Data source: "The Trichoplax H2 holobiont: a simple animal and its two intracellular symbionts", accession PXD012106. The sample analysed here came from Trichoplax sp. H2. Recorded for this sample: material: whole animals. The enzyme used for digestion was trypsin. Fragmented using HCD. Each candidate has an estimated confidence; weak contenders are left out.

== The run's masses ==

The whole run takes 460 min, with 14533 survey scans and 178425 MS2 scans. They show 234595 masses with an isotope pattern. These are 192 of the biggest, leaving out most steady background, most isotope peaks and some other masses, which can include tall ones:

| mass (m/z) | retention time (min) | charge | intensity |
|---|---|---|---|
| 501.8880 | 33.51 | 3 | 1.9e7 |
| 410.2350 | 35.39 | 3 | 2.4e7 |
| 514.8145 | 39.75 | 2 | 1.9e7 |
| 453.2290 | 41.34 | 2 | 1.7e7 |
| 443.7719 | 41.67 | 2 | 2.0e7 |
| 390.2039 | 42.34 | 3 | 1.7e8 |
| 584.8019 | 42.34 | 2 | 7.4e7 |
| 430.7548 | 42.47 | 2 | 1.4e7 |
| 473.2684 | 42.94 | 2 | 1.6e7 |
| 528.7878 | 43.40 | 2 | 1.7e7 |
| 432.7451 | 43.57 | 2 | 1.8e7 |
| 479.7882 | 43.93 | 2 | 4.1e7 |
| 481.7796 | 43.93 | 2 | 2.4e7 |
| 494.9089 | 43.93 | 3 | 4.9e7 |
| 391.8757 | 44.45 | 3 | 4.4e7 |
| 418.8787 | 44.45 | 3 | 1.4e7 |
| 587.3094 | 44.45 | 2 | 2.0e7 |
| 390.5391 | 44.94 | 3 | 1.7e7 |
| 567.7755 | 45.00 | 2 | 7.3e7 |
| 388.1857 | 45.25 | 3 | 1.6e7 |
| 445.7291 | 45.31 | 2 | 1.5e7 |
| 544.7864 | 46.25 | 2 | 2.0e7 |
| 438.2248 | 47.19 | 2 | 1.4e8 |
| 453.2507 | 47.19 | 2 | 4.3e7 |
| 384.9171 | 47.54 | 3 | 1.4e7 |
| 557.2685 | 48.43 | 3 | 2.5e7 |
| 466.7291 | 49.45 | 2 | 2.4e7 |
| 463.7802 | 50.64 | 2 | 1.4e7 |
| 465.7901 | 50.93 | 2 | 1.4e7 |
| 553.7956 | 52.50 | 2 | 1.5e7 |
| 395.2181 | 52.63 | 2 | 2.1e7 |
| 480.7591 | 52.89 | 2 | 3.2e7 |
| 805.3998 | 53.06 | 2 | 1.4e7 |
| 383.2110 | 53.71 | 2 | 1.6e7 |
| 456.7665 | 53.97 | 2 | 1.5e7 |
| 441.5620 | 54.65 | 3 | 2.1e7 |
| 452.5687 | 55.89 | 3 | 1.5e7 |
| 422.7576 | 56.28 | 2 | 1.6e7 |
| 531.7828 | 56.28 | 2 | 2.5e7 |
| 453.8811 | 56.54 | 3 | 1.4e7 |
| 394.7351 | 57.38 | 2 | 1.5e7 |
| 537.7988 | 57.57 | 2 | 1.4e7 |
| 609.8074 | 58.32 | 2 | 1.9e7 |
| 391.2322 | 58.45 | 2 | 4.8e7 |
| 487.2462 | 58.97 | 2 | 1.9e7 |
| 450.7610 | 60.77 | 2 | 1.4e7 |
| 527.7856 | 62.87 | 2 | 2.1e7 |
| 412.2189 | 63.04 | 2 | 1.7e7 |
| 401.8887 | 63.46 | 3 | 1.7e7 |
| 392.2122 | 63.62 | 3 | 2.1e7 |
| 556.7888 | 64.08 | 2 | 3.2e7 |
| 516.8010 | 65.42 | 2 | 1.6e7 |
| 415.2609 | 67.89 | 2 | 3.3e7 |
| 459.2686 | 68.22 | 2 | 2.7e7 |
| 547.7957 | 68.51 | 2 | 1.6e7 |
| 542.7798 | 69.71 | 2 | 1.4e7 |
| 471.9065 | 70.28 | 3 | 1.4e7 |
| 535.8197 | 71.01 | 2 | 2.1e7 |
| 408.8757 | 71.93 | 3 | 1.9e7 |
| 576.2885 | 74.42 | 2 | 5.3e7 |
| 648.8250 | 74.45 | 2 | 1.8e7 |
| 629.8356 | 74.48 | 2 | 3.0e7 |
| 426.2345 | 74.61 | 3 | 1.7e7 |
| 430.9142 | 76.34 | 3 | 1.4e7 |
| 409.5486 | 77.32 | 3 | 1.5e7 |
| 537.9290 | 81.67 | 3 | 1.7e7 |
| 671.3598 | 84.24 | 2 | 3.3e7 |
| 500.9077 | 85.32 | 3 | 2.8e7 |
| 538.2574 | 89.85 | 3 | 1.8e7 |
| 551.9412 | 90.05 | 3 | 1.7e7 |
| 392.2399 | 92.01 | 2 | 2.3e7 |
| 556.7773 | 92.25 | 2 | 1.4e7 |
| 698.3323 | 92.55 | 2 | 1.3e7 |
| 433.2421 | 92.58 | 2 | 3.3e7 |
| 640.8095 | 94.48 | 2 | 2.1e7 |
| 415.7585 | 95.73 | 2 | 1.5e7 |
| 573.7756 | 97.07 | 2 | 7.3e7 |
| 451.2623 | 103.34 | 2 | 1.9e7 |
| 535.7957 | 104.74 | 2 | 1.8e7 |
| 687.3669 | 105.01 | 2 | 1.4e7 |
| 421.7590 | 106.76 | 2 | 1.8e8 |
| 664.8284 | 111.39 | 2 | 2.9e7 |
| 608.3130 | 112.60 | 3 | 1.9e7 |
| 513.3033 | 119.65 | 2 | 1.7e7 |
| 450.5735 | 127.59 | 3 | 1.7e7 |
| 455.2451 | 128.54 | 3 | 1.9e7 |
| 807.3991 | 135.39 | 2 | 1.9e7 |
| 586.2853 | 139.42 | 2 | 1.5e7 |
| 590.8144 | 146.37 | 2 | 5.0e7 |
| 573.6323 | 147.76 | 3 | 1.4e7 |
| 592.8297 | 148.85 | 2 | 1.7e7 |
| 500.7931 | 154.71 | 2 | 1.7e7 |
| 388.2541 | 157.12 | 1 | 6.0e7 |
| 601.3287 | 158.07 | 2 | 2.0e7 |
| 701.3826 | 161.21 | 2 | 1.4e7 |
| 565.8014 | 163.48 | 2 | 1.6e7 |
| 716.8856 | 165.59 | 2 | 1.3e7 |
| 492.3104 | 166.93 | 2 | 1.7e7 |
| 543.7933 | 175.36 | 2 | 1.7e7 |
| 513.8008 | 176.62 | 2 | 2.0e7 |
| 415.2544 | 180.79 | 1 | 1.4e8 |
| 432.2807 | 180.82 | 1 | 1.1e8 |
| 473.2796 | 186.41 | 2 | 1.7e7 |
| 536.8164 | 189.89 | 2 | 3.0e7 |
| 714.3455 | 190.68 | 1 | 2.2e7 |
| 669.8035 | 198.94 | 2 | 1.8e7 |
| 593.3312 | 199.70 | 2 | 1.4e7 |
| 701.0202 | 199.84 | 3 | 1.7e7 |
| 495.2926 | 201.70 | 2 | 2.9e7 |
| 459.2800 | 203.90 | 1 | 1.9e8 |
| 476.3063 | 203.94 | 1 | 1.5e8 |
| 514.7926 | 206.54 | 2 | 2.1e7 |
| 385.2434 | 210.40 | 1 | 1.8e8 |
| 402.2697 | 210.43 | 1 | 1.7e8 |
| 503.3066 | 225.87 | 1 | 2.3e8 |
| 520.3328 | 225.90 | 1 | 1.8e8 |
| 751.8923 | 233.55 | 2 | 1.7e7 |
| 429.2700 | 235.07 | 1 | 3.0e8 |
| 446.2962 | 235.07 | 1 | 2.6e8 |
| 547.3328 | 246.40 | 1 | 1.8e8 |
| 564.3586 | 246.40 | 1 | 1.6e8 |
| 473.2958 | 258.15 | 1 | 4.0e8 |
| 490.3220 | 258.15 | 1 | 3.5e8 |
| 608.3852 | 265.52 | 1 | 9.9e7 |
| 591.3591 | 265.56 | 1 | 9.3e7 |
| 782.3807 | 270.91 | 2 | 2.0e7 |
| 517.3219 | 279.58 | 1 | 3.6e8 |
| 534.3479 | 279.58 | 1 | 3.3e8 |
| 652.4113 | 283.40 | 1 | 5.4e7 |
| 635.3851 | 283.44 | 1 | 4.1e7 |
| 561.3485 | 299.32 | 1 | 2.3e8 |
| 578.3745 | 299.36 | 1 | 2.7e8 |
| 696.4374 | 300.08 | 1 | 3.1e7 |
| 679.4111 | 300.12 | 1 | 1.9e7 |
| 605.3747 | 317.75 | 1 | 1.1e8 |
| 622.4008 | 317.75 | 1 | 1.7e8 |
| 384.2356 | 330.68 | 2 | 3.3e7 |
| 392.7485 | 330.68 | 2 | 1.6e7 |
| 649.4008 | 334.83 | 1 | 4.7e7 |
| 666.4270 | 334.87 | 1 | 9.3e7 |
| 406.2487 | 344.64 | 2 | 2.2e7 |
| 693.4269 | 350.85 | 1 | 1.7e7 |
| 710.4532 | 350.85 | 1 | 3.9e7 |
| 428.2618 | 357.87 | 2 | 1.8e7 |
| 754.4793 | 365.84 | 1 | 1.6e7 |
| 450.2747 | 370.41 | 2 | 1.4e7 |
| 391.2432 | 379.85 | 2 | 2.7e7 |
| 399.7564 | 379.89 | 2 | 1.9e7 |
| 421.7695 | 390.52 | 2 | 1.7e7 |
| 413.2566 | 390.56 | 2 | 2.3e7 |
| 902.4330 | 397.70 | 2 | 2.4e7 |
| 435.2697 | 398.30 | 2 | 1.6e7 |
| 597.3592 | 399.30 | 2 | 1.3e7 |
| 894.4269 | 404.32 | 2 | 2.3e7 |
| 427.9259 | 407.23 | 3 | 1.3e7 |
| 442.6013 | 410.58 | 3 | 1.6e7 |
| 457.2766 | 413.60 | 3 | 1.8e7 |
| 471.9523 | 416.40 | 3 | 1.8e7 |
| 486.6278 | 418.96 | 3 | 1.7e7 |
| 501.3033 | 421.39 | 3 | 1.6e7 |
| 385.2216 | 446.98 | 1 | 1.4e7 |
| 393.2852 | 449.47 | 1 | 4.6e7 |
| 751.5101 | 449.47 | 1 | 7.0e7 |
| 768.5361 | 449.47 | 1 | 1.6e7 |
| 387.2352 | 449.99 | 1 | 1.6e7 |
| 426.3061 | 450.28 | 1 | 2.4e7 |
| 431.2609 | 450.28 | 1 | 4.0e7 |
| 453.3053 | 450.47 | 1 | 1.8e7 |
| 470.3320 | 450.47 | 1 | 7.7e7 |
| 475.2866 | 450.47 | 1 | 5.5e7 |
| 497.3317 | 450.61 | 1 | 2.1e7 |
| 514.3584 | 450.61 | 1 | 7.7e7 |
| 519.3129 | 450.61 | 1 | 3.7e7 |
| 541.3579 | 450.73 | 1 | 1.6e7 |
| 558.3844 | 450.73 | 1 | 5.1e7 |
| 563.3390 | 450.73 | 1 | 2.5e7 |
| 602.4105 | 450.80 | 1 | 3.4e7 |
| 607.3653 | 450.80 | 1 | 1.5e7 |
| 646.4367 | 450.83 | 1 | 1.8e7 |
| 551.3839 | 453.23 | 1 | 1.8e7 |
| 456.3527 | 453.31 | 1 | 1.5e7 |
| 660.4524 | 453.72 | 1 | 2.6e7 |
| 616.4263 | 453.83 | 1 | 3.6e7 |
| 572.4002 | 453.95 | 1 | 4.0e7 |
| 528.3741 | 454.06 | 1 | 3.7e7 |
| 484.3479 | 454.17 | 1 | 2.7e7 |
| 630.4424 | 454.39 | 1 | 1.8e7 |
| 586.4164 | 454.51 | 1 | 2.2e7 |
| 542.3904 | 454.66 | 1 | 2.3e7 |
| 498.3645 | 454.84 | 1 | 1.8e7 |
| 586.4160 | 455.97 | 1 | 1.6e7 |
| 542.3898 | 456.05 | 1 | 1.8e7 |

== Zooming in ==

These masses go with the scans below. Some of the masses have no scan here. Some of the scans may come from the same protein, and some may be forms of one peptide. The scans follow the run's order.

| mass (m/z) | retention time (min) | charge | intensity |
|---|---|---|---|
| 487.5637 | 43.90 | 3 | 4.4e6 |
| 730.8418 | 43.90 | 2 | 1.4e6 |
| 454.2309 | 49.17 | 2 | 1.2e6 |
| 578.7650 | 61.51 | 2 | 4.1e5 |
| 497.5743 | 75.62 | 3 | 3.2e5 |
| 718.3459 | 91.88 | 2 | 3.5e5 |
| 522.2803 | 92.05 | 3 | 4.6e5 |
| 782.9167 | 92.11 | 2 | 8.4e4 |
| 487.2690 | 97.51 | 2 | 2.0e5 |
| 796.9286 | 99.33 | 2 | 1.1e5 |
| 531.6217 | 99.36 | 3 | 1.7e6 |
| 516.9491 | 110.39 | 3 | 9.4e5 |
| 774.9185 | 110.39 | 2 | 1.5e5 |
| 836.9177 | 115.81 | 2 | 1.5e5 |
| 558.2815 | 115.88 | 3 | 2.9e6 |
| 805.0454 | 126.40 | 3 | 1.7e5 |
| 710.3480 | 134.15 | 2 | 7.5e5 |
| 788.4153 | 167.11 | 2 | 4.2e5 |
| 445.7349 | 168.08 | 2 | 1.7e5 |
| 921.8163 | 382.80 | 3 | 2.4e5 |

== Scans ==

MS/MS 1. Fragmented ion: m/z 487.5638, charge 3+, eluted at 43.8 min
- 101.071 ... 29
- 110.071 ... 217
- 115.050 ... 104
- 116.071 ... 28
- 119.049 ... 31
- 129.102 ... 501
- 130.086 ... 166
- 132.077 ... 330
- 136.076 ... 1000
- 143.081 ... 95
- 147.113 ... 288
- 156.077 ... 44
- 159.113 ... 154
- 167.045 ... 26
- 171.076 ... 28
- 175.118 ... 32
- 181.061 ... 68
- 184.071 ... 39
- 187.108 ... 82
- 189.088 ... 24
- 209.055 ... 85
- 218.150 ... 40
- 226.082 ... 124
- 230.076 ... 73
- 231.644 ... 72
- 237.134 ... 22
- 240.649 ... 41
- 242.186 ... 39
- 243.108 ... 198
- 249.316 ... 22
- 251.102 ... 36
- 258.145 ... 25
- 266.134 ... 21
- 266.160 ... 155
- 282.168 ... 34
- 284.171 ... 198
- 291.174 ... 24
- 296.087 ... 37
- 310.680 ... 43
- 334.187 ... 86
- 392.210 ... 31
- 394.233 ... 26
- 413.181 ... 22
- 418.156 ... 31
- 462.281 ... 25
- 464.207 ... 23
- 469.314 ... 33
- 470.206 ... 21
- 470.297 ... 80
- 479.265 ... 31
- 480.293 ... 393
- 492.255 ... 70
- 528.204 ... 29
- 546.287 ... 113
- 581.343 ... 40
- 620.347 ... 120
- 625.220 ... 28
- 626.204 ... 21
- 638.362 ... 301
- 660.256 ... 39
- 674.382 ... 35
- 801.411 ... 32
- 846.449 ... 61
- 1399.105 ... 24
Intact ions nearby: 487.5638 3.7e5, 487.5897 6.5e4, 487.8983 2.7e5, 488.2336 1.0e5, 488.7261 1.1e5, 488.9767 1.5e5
Peak annotations: 147.113 y1; 284.171 y2; 480.293 y4; 240.649 y4++; 581.343 y5; 291.174 y5++; 638.362 y6; 243.108 b2; 660.256 b6; 129.102 y1-H2O; 130.086 y1-NH3; 266.160 y2-H2O; 462.281 y4-H2O; 282.168 y5-H2O++; 620.347 y6-H2O; 310.680 y6-H2O++; 392.210 y7-H2O++; 226.082 b2-NH3; 413.181 b4-H2O; 528.204 b5-NH3; 171.076 internal ST-H2O; 189.088 internal ST; 230.076 internal ND; 237.134 internal VH; 334.187 internal PVH; 418.156 internal STND; 101.071 imm(Q); 110.071 imm(H); 136.076 imm(Y)
Leading candidate: NQSTNDYGTPVHK
Probability correct: 99%
Next best: -
From: K Homology domain-containing protein (TRIADDRAFT_53440, B3RP85, Trichoplax adhaerens)

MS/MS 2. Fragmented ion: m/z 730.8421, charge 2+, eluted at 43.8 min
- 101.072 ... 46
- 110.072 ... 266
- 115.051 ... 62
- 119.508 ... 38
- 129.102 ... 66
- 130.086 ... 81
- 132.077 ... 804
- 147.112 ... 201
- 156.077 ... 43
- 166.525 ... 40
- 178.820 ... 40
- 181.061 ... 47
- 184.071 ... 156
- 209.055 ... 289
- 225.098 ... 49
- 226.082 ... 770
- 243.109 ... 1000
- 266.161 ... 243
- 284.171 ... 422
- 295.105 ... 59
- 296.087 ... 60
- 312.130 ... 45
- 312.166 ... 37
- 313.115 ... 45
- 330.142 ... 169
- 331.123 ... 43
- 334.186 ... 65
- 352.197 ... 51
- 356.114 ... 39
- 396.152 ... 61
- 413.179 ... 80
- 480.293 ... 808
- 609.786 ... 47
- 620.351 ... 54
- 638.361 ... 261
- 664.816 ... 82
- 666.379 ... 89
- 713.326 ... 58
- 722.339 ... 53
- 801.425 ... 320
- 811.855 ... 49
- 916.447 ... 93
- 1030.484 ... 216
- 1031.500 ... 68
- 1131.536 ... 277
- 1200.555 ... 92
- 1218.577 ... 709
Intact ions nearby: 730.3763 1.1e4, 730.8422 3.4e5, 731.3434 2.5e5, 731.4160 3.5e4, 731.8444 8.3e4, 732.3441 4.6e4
Same neutral mass as scan 1, at another charge and at about the same time. The peaks in common include that scan's b2, y1, y2, y4 and y6.
Peak annotations: 147.112 y1; 284.171 y2; 480.293 y4; 638.361 y6; 801.425 y7; 916.447 y8; 1030.484 y9; 1131.536 y10; 1218.577 y11; 609.786 y11++; 243.109 b2; 330.142 b3; 129.102 y1-H2O; 130.086 y1-NH3; 266.161 y2-H2O; 620.351 y6-H2O; 1200.555 y11-H2O; 664.816 y12-H2O++; 225.098 b2-H2O; 226.082 b2-NH3; 312.130 b3-H2O; 313.115 b3-NH3; 413.179 b4-H2O; 722.339 p-NH3++; 331.123 internal TND; 334.186 internal PVH; 101.072 imm(Q); 110.072 imm(H)
Leading candidate: NQSTNDYGTPVHK
Probability correct: 99%
Next best: -
From: K Homology domain-containing protein (TRIADDRAFT_53440, B3RP85, Trichoplax adhaerens)

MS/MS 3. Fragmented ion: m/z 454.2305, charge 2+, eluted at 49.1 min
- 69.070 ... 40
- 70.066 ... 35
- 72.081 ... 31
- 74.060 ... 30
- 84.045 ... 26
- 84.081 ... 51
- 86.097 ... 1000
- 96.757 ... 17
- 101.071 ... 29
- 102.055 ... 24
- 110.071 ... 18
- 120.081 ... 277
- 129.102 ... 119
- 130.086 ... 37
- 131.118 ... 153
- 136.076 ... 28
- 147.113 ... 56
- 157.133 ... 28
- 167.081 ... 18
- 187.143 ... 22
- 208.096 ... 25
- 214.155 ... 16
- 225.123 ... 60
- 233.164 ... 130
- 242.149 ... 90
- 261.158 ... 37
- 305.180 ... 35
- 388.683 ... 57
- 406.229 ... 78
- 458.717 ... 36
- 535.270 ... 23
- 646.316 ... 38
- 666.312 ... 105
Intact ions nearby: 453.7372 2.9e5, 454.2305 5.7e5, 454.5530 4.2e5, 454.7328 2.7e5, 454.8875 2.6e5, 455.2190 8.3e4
Peak annotations: 147.113 y1; 305.180 y3; 406.229 y4; 535.270 y5; 666.312 y6; 242.149 b2; 129.102 y1-H2O; 130.086 y1-NH3; 388.683 y7-H2O++; 225.123 b2-NH3; 214.155 a2; 74.060 imm(T); 84.045 imm(E-H2O); 84.081 imm(K-NH3); 86.097 imm(L/I); 101.071 imm(Q); 102.055 imm(E)
Leading candidate: IQMETGTK
Probability correct: 99%
Next best: -
From: K Homology domain-containing protein (TRIADDRAFT_53440, B3RP85, Trichoplax adhaerens)

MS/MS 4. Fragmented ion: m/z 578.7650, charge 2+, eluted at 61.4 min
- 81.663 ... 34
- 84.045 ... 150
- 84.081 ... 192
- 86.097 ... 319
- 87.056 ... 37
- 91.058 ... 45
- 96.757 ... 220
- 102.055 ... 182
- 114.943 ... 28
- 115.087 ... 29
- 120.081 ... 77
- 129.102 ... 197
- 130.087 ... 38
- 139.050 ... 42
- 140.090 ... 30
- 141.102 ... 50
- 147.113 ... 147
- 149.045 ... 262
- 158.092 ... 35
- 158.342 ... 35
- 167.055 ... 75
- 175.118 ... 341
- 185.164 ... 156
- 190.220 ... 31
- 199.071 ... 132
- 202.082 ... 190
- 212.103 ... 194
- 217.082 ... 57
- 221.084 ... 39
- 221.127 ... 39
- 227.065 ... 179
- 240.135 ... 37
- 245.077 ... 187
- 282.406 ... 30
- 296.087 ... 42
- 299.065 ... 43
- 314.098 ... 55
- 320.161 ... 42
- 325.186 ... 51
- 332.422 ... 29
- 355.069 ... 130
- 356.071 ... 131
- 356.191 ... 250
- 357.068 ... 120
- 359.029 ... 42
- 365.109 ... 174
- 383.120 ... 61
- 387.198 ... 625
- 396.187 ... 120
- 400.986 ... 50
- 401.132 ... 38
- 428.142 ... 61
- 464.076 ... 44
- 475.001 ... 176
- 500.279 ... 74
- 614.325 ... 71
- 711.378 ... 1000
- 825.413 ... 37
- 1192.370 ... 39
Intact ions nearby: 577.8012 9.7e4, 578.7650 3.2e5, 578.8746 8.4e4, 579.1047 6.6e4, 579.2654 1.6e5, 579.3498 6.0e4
Peak annotations: 175.118 y1; 387.198 y3; 500.279 y4; 614.325 y5; 711.378 y6; 356.191 y6++; 825.413 y7; 245.077 b2; 158.092 y1-NH3; 227.065 b2-H2O; 314.098 b3-H2O; 428.142 b4-H2O; 102.055 a1; 217.082 a2; 202.082 internal SN; 212.103 internal NP; 325.186 internal PNL; 84.045 imm(E-H2O); 86.097 imm(L/I); 87.056 imm(N)
Leading candidate: EDSNPNLPDR
Probability correct: 99%
Next best: -
From: K Homology domain-containing protein (TRIADDRAFT_53440, B3RP85, Trichoplax adhaerens)

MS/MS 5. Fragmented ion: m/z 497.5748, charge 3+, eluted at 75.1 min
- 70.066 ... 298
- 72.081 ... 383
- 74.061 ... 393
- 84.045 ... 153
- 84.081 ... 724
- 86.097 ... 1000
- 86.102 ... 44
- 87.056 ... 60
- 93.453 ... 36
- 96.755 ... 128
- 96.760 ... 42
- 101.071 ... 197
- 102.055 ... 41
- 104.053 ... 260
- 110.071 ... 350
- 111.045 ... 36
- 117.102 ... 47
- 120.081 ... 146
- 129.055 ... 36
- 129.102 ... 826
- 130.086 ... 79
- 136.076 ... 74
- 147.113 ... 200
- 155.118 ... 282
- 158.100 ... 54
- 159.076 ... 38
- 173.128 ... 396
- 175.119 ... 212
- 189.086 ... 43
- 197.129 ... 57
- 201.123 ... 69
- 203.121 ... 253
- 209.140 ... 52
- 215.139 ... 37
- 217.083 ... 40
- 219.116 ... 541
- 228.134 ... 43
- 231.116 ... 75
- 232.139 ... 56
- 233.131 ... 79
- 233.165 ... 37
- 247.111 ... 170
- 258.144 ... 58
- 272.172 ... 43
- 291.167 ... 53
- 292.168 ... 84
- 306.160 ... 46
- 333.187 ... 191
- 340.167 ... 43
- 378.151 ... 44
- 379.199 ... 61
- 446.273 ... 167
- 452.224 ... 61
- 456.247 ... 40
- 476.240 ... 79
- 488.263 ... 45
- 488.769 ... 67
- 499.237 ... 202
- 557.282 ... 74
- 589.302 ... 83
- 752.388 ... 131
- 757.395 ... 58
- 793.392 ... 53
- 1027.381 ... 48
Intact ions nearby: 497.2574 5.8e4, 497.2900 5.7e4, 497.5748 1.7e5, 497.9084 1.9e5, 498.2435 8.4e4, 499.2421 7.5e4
Peak annotations: 175.119 y1; 232.139 y2; 333.187 y3; 446.273 y4; 292.168 y5++; 757.395 y7; 379.199 y7++; 557.282 y10++; 231.116 b2; 378.151 b3; 499.237 y9-NH3++; 203.121 a2; 476.240 p-CH4SO+++; 72.081 imm(V); 74.061 imm(T); 84.045 imm(E-H2O); 86.097 imm(L/I); 101.071 imm(Q); 102.055 imm(E); 104.053 imm(M); 110.071 imm(H)
Leading candidate: MVM[+15.9949]VQESSHITGR
Probability correct: 50%
Next best: M[+15.9949]VMVQESSHITGR (45%)
The doubt is over which residue is modified.
From: K Homology domain-containing protein (TRIADDRAFT_53440, B3RP85, Trichoplax adhaerens)

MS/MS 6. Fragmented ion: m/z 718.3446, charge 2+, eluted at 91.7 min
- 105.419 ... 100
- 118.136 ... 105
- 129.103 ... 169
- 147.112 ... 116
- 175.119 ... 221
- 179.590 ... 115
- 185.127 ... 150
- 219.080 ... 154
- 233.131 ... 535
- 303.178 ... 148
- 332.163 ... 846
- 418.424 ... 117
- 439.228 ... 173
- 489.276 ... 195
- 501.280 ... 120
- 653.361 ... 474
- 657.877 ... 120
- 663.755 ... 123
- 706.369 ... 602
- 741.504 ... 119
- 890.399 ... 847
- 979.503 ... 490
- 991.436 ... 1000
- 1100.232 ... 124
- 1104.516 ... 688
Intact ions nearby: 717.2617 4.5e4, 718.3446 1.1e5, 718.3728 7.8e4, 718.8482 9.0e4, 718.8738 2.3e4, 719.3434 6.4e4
Peak annotations: 175.119 y1; 303.178 y2; 489.276 y4; 890.399 y8; 991.436 y9; 1104.516 y10; 185.127 b2; 332.163 b3; 653.361 b7-CH4SO; 219.080 internal AM[+15.9949]
Leading candidate: IAM[+15.9949]LTGNDDSVQR
Probability correct: 99%
Next best: -
From: K Homology domain-containing protein (TRIADDRAFT_53440, B3RP85, Trichoplax adhaerens)

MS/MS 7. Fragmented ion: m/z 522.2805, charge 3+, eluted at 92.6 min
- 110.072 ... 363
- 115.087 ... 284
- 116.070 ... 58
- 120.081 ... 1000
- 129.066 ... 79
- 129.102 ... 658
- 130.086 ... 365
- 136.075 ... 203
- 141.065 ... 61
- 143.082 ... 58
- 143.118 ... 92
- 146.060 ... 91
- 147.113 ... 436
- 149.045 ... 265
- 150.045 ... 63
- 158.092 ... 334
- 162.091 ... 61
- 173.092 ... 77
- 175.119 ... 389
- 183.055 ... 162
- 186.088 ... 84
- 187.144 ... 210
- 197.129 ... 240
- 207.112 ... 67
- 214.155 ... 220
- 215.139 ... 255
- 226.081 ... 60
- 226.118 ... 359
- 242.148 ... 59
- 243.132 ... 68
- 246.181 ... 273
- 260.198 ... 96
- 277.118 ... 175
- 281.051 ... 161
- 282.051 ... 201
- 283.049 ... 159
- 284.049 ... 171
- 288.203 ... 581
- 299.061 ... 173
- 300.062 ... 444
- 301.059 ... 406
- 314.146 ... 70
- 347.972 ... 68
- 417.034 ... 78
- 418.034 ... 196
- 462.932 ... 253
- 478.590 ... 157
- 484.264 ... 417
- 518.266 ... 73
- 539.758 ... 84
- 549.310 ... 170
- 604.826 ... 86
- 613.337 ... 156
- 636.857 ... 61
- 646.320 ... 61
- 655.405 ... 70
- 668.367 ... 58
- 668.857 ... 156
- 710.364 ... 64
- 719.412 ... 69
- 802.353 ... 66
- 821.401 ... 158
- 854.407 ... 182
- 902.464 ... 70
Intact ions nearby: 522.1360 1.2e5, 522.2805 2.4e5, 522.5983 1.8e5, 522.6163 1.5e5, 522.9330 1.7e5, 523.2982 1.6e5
Peak annotations: 147.113 y1; 260.198 y2; 187.144 y3++; 719.412 y6; 549.310 y9++; 613.337 y10++; 484.264 y12+++; 129.102 y1-H2O; 130.086 y1-NH3; 604.826 y10-NH3++; 668.857 y11-NH3++; 110.072 imm(H)
Leading candidate: GGPQQIQHAQM[+15.9949]IIK
Probability correct: 90%
Next best: -
From: K Homology domain-containing protein (TRIADDRAFT_53440, B3RP85, Trichoplax adhaerens)

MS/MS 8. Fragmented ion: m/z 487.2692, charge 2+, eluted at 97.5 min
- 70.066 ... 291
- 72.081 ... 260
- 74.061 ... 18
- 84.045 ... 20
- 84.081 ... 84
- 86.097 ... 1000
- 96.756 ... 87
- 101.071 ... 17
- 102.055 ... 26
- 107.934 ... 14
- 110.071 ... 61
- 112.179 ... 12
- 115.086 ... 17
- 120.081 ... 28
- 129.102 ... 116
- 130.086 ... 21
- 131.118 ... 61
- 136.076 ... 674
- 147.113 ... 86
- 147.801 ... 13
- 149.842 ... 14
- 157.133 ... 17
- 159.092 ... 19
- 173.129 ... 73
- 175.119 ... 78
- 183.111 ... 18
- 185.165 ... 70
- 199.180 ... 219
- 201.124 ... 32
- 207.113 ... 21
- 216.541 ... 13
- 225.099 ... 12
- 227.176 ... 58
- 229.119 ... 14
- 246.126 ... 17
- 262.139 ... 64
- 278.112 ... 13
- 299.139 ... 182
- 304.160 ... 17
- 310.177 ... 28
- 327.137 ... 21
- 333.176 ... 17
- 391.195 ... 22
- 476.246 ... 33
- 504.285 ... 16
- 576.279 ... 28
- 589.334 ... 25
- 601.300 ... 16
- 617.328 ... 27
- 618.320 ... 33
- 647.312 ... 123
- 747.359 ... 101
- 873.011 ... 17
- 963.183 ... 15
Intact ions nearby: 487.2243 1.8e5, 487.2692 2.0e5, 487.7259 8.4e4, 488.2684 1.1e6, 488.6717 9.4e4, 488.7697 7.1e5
Peak annotations: 175.119 y1; 304.160 y2; 391.195 y3; 504.285 y4; 618.320 y5; 747.359 y6; 227.176 b2; 601.300 y5-NH3; 199.180 a2; 84.045 imm(E-H2O); 86.097 imm(L/I); 102.055 imm(E)
Leading candidate: ILENISER
Probability correct: 99%
Next best: -
From: RNA helicase (TRIADDRAFT_51106, B3SBY3, Trichoplax adhaerens)

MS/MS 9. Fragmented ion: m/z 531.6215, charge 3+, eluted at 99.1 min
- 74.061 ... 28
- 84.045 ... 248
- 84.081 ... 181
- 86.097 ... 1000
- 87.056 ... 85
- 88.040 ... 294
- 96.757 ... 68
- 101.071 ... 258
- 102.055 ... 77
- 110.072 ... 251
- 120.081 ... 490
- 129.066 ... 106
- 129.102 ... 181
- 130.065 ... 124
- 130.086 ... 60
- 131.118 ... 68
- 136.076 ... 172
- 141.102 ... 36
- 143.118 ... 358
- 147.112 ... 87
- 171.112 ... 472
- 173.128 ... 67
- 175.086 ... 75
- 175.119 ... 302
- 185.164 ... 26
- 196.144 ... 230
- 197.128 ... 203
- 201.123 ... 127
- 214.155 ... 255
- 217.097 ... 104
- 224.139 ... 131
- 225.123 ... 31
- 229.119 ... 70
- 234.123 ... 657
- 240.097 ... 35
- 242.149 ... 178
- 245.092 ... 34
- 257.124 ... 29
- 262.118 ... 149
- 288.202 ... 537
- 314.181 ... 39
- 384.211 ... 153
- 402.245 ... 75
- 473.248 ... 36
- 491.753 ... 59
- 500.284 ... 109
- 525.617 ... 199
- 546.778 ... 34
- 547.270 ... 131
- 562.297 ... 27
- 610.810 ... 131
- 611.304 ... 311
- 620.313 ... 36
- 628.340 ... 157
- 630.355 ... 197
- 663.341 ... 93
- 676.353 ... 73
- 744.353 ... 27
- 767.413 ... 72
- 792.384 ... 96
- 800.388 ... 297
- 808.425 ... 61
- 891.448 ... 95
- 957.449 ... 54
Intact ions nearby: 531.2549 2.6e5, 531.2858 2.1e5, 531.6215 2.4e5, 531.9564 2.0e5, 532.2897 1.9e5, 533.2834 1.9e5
Peak annotations: 175.119 y1; 402.245 y3; 630.355 y5; 767.413 y6; 384.211 y6++; 491.753 y9++; 676.353 y12++; 242.149 b2; 546.778 y10-H2O++; 547.270 y10-NH3++; 610.810 y11-H2O++; 611.304 y11-NH3++; 224.139 b2-H2O; 225.123 b2-NH3; 808.425 b8-H2O; 473.248 b9-H2O++; 101.071 a1; 214.155 a2; 525.617 p-H2O+++; 84.045 imm(E-H2O); 86.097 imm(L/I); 87.056 imm(N); 102.055 imm(E); 110.072 imm(H)
Leading candidate: QIIQQSGAHVELNR
Probability correct: 90%
Next best: -
From: K Homology domain-containing protein (TRIADDRAFT_53440, B3RP85, Trichoplax adhaerens)

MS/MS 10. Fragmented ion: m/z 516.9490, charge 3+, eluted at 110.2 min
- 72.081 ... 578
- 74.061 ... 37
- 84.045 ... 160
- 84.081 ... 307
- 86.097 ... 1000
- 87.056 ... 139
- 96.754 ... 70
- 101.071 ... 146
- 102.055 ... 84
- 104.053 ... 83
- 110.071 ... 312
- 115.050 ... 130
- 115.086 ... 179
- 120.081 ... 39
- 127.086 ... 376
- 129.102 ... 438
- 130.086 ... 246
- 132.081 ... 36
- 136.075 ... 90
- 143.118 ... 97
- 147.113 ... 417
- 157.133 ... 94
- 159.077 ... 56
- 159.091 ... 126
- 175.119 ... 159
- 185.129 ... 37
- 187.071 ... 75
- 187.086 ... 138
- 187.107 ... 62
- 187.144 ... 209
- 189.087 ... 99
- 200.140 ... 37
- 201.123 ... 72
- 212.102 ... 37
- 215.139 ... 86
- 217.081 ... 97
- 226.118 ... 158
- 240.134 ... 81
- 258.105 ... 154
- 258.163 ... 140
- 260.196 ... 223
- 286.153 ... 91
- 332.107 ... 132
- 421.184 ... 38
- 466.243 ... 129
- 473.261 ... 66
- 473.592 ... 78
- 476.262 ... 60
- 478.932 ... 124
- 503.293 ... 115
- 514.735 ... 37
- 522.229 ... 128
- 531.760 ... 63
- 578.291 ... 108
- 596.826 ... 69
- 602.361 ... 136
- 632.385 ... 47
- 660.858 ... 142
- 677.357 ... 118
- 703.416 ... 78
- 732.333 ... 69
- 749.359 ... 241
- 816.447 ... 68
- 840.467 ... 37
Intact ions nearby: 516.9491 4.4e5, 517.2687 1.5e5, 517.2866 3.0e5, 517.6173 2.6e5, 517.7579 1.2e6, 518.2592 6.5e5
Relative to scan 7, the neutral mass is about 15.99 Da lighter. Recurring here: scan 7's y1, y2 and y3++. Shifted by that mass, divided by the ion's charge: scan 7's y6 to 703.416, y12+++ to 478.932.
Peak annotations: 147.113 y1; 74.061 y1++; 260.196 y2; 187.144 y3++; 632.385 y5; 703.416 y6; 840.467 y7; 478.932 y12+++; 115.050 b2; 212.102 b3; 129.102 y1-H2O; 130.086 y1-NH3; 476.262 y8-NH3++; 596.826 y10-NH3++; 660.858 y11-NH3++; 87.056 a2; 84.045 imm(Q-NH3); 84.081 imm(K-NH3); 86.097 imm(L/I); 101.071 imm(Q); 104.053 imm(M); 110.071 imm(H)
Leading candidate: GGPQQIQHAQMIIK
Probability correct: 99%
Next best: -
From: K Homology domain-containing protein (TRIADDRAFT_53440, B3RP85, Trichoplax adhaerens)

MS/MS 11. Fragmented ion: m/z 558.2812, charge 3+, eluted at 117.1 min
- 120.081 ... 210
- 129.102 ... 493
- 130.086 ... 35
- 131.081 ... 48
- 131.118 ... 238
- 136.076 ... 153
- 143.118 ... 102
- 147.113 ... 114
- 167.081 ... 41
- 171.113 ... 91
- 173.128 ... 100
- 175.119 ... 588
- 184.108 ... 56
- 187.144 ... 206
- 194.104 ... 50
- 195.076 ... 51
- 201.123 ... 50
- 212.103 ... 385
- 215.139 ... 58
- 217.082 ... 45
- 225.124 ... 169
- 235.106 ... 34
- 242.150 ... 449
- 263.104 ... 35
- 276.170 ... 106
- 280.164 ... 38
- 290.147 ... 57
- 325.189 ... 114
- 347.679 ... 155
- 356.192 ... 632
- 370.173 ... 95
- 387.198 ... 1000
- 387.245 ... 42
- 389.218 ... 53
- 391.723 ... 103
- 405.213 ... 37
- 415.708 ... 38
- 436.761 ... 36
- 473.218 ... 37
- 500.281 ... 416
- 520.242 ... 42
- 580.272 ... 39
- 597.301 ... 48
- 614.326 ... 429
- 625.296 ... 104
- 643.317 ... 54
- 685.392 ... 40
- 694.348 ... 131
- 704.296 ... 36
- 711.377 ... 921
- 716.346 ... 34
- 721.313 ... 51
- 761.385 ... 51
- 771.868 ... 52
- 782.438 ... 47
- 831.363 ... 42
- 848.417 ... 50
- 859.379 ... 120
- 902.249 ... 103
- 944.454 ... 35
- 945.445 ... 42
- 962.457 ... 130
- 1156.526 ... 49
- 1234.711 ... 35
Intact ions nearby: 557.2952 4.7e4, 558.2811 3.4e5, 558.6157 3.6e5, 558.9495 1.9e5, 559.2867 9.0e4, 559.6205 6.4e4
Compared with scan 4, this peptide measures about 516.31 Da heavier. Shared peaks include scan 4's y1, y3, y4, y5, y6 and y6++. Moved by the same mass: scan 4's b2 to 761.385 (b6 here).
Peak annotations: 175.119 y1; 290.147 y2; 387.198 y3; 194.104 y3++; 500.281 y4; 614.326 y5; 711.377 y6; 356.192 y6++; 1156.526 y10; 716.346 y12++; 242.150 b2; 389.218 b3; 761.385 b6; 848.417 b7; 962.457 b8; 370.173 y3-NH3; 597.301 y5-NH3; 694.348 y6-NH3; 347.679 y6-NH3++; 771.868 y13-NH3++; 225.124 b2-NH3; 415.708 b7-H2O++; 944.454 b8-H2O; 473.218 b8-NH3++; 184.108 internal NP-CO; 212.103 internal NP; 276.170 internal FK; 325.189 internal PNL; 405.213 internal FKE; 520.242 internal FKED; 120.081 imm(F)
Leading candidate: IQFKEDSNPNLPDR
Probability correct: 99%
Next best: -
From: K Homology domain-containing protein (TRIADDRAFT_53440, B3RP85, Trichoplax adhaerens)

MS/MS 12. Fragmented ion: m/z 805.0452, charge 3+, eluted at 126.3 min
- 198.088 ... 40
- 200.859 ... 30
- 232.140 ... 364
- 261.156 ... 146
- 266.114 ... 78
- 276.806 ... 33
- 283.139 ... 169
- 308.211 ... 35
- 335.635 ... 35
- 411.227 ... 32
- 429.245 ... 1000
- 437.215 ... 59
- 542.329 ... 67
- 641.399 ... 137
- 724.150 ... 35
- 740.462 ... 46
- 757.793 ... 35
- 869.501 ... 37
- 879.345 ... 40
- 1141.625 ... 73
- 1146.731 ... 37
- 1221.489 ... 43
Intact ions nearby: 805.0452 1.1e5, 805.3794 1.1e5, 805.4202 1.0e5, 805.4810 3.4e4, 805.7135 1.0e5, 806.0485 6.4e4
Peak annotations: 261.156 y2; 429.245 y4; 542.329 y5; 641.399 y6; 740.462 y7; 869.501 y8; 1141.625 y12; 283.139 b3; 437.215 b5; 266.114 b3-NH3
Leading candidate: QGPPGGQGGM[+15.9949]M[+15.9949]GGQGGSAEVVIPANK
Probability correct: 90%
Next best: -
From: K Homology domain-containing protein (TRIADDRAFT_53440, B3RP85, Trichoplax adhaerens)

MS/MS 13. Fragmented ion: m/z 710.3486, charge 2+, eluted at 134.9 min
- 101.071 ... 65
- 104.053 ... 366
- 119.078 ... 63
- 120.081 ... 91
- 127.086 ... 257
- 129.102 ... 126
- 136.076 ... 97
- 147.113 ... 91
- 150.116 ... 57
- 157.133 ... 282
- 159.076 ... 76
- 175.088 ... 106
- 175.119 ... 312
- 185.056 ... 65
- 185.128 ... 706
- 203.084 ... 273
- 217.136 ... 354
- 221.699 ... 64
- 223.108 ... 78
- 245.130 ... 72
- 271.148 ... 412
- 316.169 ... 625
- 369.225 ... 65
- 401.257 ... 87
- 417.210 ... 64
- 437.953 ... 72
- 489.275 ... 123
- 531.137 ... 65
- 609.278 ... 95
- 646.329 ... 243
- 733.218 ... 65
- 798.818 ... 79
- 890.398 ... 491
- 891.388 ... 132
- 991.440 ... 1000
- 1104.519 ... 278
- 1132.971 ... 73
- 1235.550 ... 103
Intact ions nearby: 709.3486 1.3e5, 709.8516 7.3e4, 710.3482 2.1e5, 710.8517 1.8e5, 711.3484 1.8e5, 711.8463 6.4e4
Compared with scan 6, the neutral mass is about 15.99 Da lighter. Recurring here: that scan's b2, y1, y4, y8, y9 and y10. Moved by the same mass: scan 6's b3 to 316.169.
Peak annotations: 175.119 y1; 489.275 y4; 890.398 y8; 991.440 y9; 1104.519 y10; 1235.550 y11; 185.128 b2; 316.169 b3; 609.278 y11-H2O++; 157.133 a2; 159.076 internal TG; 175.088 internal AM-CO; 203.084 internal AM; 217.136 internal ML-CO; 245.130 internal ML; 101.071 imm(Q); 104.053 imm(M)
Leading candidate: IAMLTGNDDSVQR
Probability correct: 99%
Next best: -
From: K Homology domain-containing protein (TRIADDRAFT_53440, B3RP85, Trichoplax adhaerens)

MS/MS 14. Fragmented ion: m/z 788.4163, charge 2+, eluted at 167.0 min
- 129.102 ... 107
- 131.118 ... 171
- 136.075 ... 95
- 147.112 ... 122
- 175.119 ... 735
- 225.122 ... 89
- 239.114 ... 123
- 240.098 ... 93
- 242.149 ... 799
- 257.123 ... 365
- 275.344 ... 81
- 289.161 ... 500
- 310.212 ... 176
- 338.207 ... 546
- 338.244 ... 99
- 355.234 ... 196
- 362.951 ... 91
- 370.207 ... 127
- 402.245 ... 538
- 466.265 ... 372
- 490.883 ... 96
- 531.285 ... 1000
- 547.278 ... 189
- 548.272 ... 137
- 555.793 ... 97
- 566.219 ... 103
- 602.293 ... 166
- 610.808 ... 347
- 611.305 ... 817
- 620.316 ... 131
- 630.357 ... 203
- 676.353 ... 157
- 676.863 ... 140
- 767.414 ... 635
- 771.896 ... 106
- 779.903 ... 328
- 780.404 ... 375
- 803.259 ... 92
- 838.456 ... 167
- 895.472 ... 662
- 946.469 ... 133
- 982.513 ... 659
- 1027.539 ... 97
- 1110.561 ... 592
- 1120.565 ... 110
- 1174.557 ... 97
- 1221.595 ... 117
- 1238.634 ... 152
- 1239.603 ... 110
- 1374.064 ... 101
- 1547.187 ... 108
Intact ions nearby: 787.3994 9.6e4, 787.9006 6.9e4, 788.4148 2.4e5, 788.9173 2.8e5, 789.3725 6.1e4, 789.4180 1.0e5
Against scan 9, the neutral mass is about 17.02 Da lighter. Recurring here: scan 9's y1, y3, y5, y6 and y12++. Moved by the same mass: scan 9's b2 to 225.122.
Peak annotations: 175.119 y1; 289.161 y2; 402.245 y3; 531.285 y4; 630.357 y5; 767.414 y6; 838.456 y7; 895.472 y8; 982.513 y9; 1110.561 y10; 555.793 y10++; 1238.634 y11; 676.353 y12++; 225.122 b2; 338.207 b3; 466.265 b4; 946.469 b9; 547.278 y10-NH3++; 1221.595 y11-NH3; 610.808 y11-H2O++; 611.305 y11-NH3++; 1027.539 b10-H2O; 310.212 a3; 779.903 p-NH3++; 242.149 internal IQ; 257.123 internal QQ; 355.234 internal IIQ; 370.207 internal IQQ; 780.404 p-NH3++ isotope
Leading candidate: [-17.0265]-QIIQQSGAHVELNR
Probability correct: 99%
Next best: -
From: K Homology domain-containing protein (TRIADDRAFT_53440, B3RP85, Trichoplax adhaerens)

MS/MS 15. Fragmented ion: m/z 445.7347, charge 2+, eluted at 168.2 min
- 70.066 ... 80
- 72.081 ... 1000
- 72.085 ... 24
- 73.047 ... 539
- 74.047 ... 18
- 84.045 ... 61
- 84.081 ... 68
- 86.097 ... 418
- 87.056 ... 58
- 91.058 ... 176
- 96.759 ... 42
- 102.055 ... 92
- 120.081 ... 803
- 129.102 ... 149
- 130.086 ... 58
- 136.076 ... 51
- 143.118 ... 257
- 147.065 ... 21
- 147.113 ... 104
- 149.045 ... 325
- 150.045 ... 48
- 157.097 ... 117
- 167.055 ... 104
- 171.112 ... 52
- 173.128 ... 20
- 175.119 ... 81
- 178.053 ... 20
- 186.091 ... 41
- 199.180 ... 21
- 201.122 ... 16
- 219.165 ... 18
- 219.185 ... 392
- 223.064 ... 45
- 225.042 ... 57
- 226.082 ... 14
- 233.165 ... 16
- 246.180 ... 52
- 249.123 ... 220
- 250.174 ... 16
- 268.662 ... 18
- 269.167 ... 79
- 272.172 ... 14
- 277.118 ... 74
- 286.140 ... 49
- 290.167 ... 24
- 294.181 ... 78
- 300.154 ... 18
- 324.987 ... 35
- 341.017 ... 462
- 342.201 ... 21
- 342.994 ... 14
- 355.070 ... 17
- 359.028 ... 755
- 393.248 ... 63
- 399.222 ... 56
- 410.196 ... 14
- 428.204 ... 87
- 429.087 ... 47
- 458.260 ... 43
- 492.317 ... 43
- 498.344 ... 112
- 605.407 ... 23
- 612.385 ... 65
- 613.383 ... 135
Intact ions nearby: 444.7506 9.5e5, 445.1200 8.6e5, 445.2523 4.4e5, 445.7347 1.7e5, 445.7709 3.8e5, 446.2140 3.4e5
Peak annotations: 147.113 y1; 246.180 y2; 458.260 y4; 171.112 b2; 286.140 b3; 129.102 y1-H2O; 130.086 y1-NH3; 143.118 a2; 70.066 imm(P); 72.081 imm(V); 84.081 imm(K-NH3); 86.097 imm(L/I); 120.081 imm(F)
Leading candidate: GLDFPDVK
Probability correct: 95%
Next best: -
From: RNA helicase (TRIADDRAFT_51106, B3SBY3, Trichoplax adhaerens)

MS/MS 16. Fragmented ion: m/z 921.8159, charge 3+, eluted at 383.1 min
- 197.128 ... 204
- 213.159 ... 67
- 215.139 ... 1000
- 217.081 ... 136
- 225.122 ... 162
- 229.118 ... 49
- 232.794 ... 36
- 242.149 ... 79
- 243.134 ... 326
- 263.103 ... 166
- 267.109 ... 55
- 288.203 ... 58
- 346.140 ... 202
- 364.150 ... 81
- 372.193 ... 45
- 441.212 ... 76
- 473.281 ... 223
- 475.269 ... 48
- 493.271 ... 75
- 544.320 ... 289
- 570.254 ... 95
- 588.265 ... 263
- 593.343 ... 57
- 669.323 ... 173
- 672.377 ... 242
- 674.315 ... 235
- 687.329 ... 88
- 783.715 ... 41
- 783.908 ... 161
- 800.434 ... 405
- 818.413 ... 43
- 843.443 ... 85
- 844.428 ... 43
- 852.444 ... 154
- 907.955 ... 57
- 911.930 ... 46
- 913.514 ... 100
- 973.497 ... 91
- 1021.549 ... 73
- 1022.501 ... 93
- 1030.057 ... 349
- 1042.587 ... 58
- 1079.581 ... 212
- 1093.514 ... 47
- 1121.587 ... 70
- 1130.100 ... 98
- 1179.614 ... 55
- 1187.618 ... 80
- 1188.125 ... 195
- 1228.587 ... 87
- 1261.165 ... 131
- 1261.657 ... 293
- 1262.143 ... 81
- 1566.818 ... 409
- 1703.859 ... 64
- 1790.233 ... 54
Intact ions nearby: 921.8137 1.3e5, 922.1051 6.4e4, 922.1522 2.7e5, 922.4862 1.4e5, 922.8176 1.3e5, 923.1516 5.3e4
Peak annotations: no assignments
Leading candidate: unknown

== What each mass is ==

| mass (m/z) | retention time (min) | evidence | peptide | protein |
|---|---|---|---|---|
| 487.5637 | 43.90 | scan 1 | NQSTNDYGTPVHK | K Homology domain-containing protein (B3RP85) |
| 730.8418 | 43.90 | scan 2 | NQSTNDYGTPVHK | K Homology domain-containing protein (B3RP85) |
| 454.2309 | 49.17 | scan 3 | IQMETGTK | K Homology domain-containing protein (B3RP85) |
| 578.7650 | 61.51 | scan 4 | EDSNPNLPDR | K Homology domain-containing protein (B3RP85) |
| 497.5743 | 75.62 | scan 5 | MVM[+15.9949]VQESSHITGR (site uncertain) | K Homology domain-containing protein (B3RP85) |
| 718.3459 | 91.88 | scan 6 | IAM[+15.9949]LTGNDDSVQR | K Homology domain-containing protein (B3RP85) |
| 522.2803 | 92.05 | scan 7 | GGPQQIQHAQM[+15.9949]IIK | K Homology domain-containing protein (B3RP85) |
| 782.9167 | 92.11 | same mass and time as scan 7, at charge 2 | GGPQQIQHAQM[+15.9949]IIK | K Homology domain-containing protein (B3RP85) |
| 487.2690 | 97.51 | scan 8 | ILENISER | RNA helicase (B3SBY3) |
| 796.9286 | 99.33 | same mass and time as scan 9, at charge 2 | QIIQQSGAHVELNR | K Homology domain-containing protein (B3RP85) |
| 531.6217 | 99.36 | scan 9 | QIIQQSGAHVELNR | K Homology domain-containing protein (B3RP85) |
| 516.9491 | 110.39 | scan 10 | GGPQQIQHAQMIIK | K Homology domain-containing protein (B3RP85) |
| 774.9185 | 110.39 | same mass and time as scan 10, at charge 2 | GGPQQIQHAQMIIK | K Homology domain-containing protein (B3RP85) |
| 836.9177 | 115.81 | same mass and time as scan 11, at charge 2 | IQFKEDSNPNLPDR | K Homology domain-containing protein (B3RP85) |
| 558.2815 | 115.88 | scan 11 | IQFKEDSNPNLPDR | K Homology domain-containing protein (B3RP85) |
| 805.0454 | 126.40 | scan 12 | QGPPGGQGGM[+15.9949]M[+15.9949]GGQGGSAEVVIPANK | K Homology domain-containing protein (B3RP85) |
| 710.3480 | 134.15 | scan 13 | IAMLTGNDDSVQR | K Homology domain-containing protein (B3RP85) |
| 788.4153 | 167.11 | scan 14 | [-17.0265]-QIIQQSGAHVELNR | K Homology domain-containing protein (B3RP85) |
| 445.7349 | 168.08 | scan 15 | GLDFPDVK | RNA helicase (B3SBY3) |
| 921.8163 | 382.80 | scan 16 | unknown | - |

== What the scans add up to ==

- Scans 1, 2, 3, 4, 5, 6, 7, 9, 10, 11, 12, 13 and 14: 9 peptides of K Homology domain-containing protein (TRIADDRAFT_53440, B3RP85, Trichoplax adhaerens). These scans cover residues 237-249, 273-285, 316-350, 365-390, 404-417 and 432-445 of its 634 residues.
- Scans 8 and 15: 2 peptides of RNA helicase (TRIADDRAFT_51106, B3SBY3, Trichoplax adhaerens). These scans cover residues 63-70 and 442-449 of its 569 residues.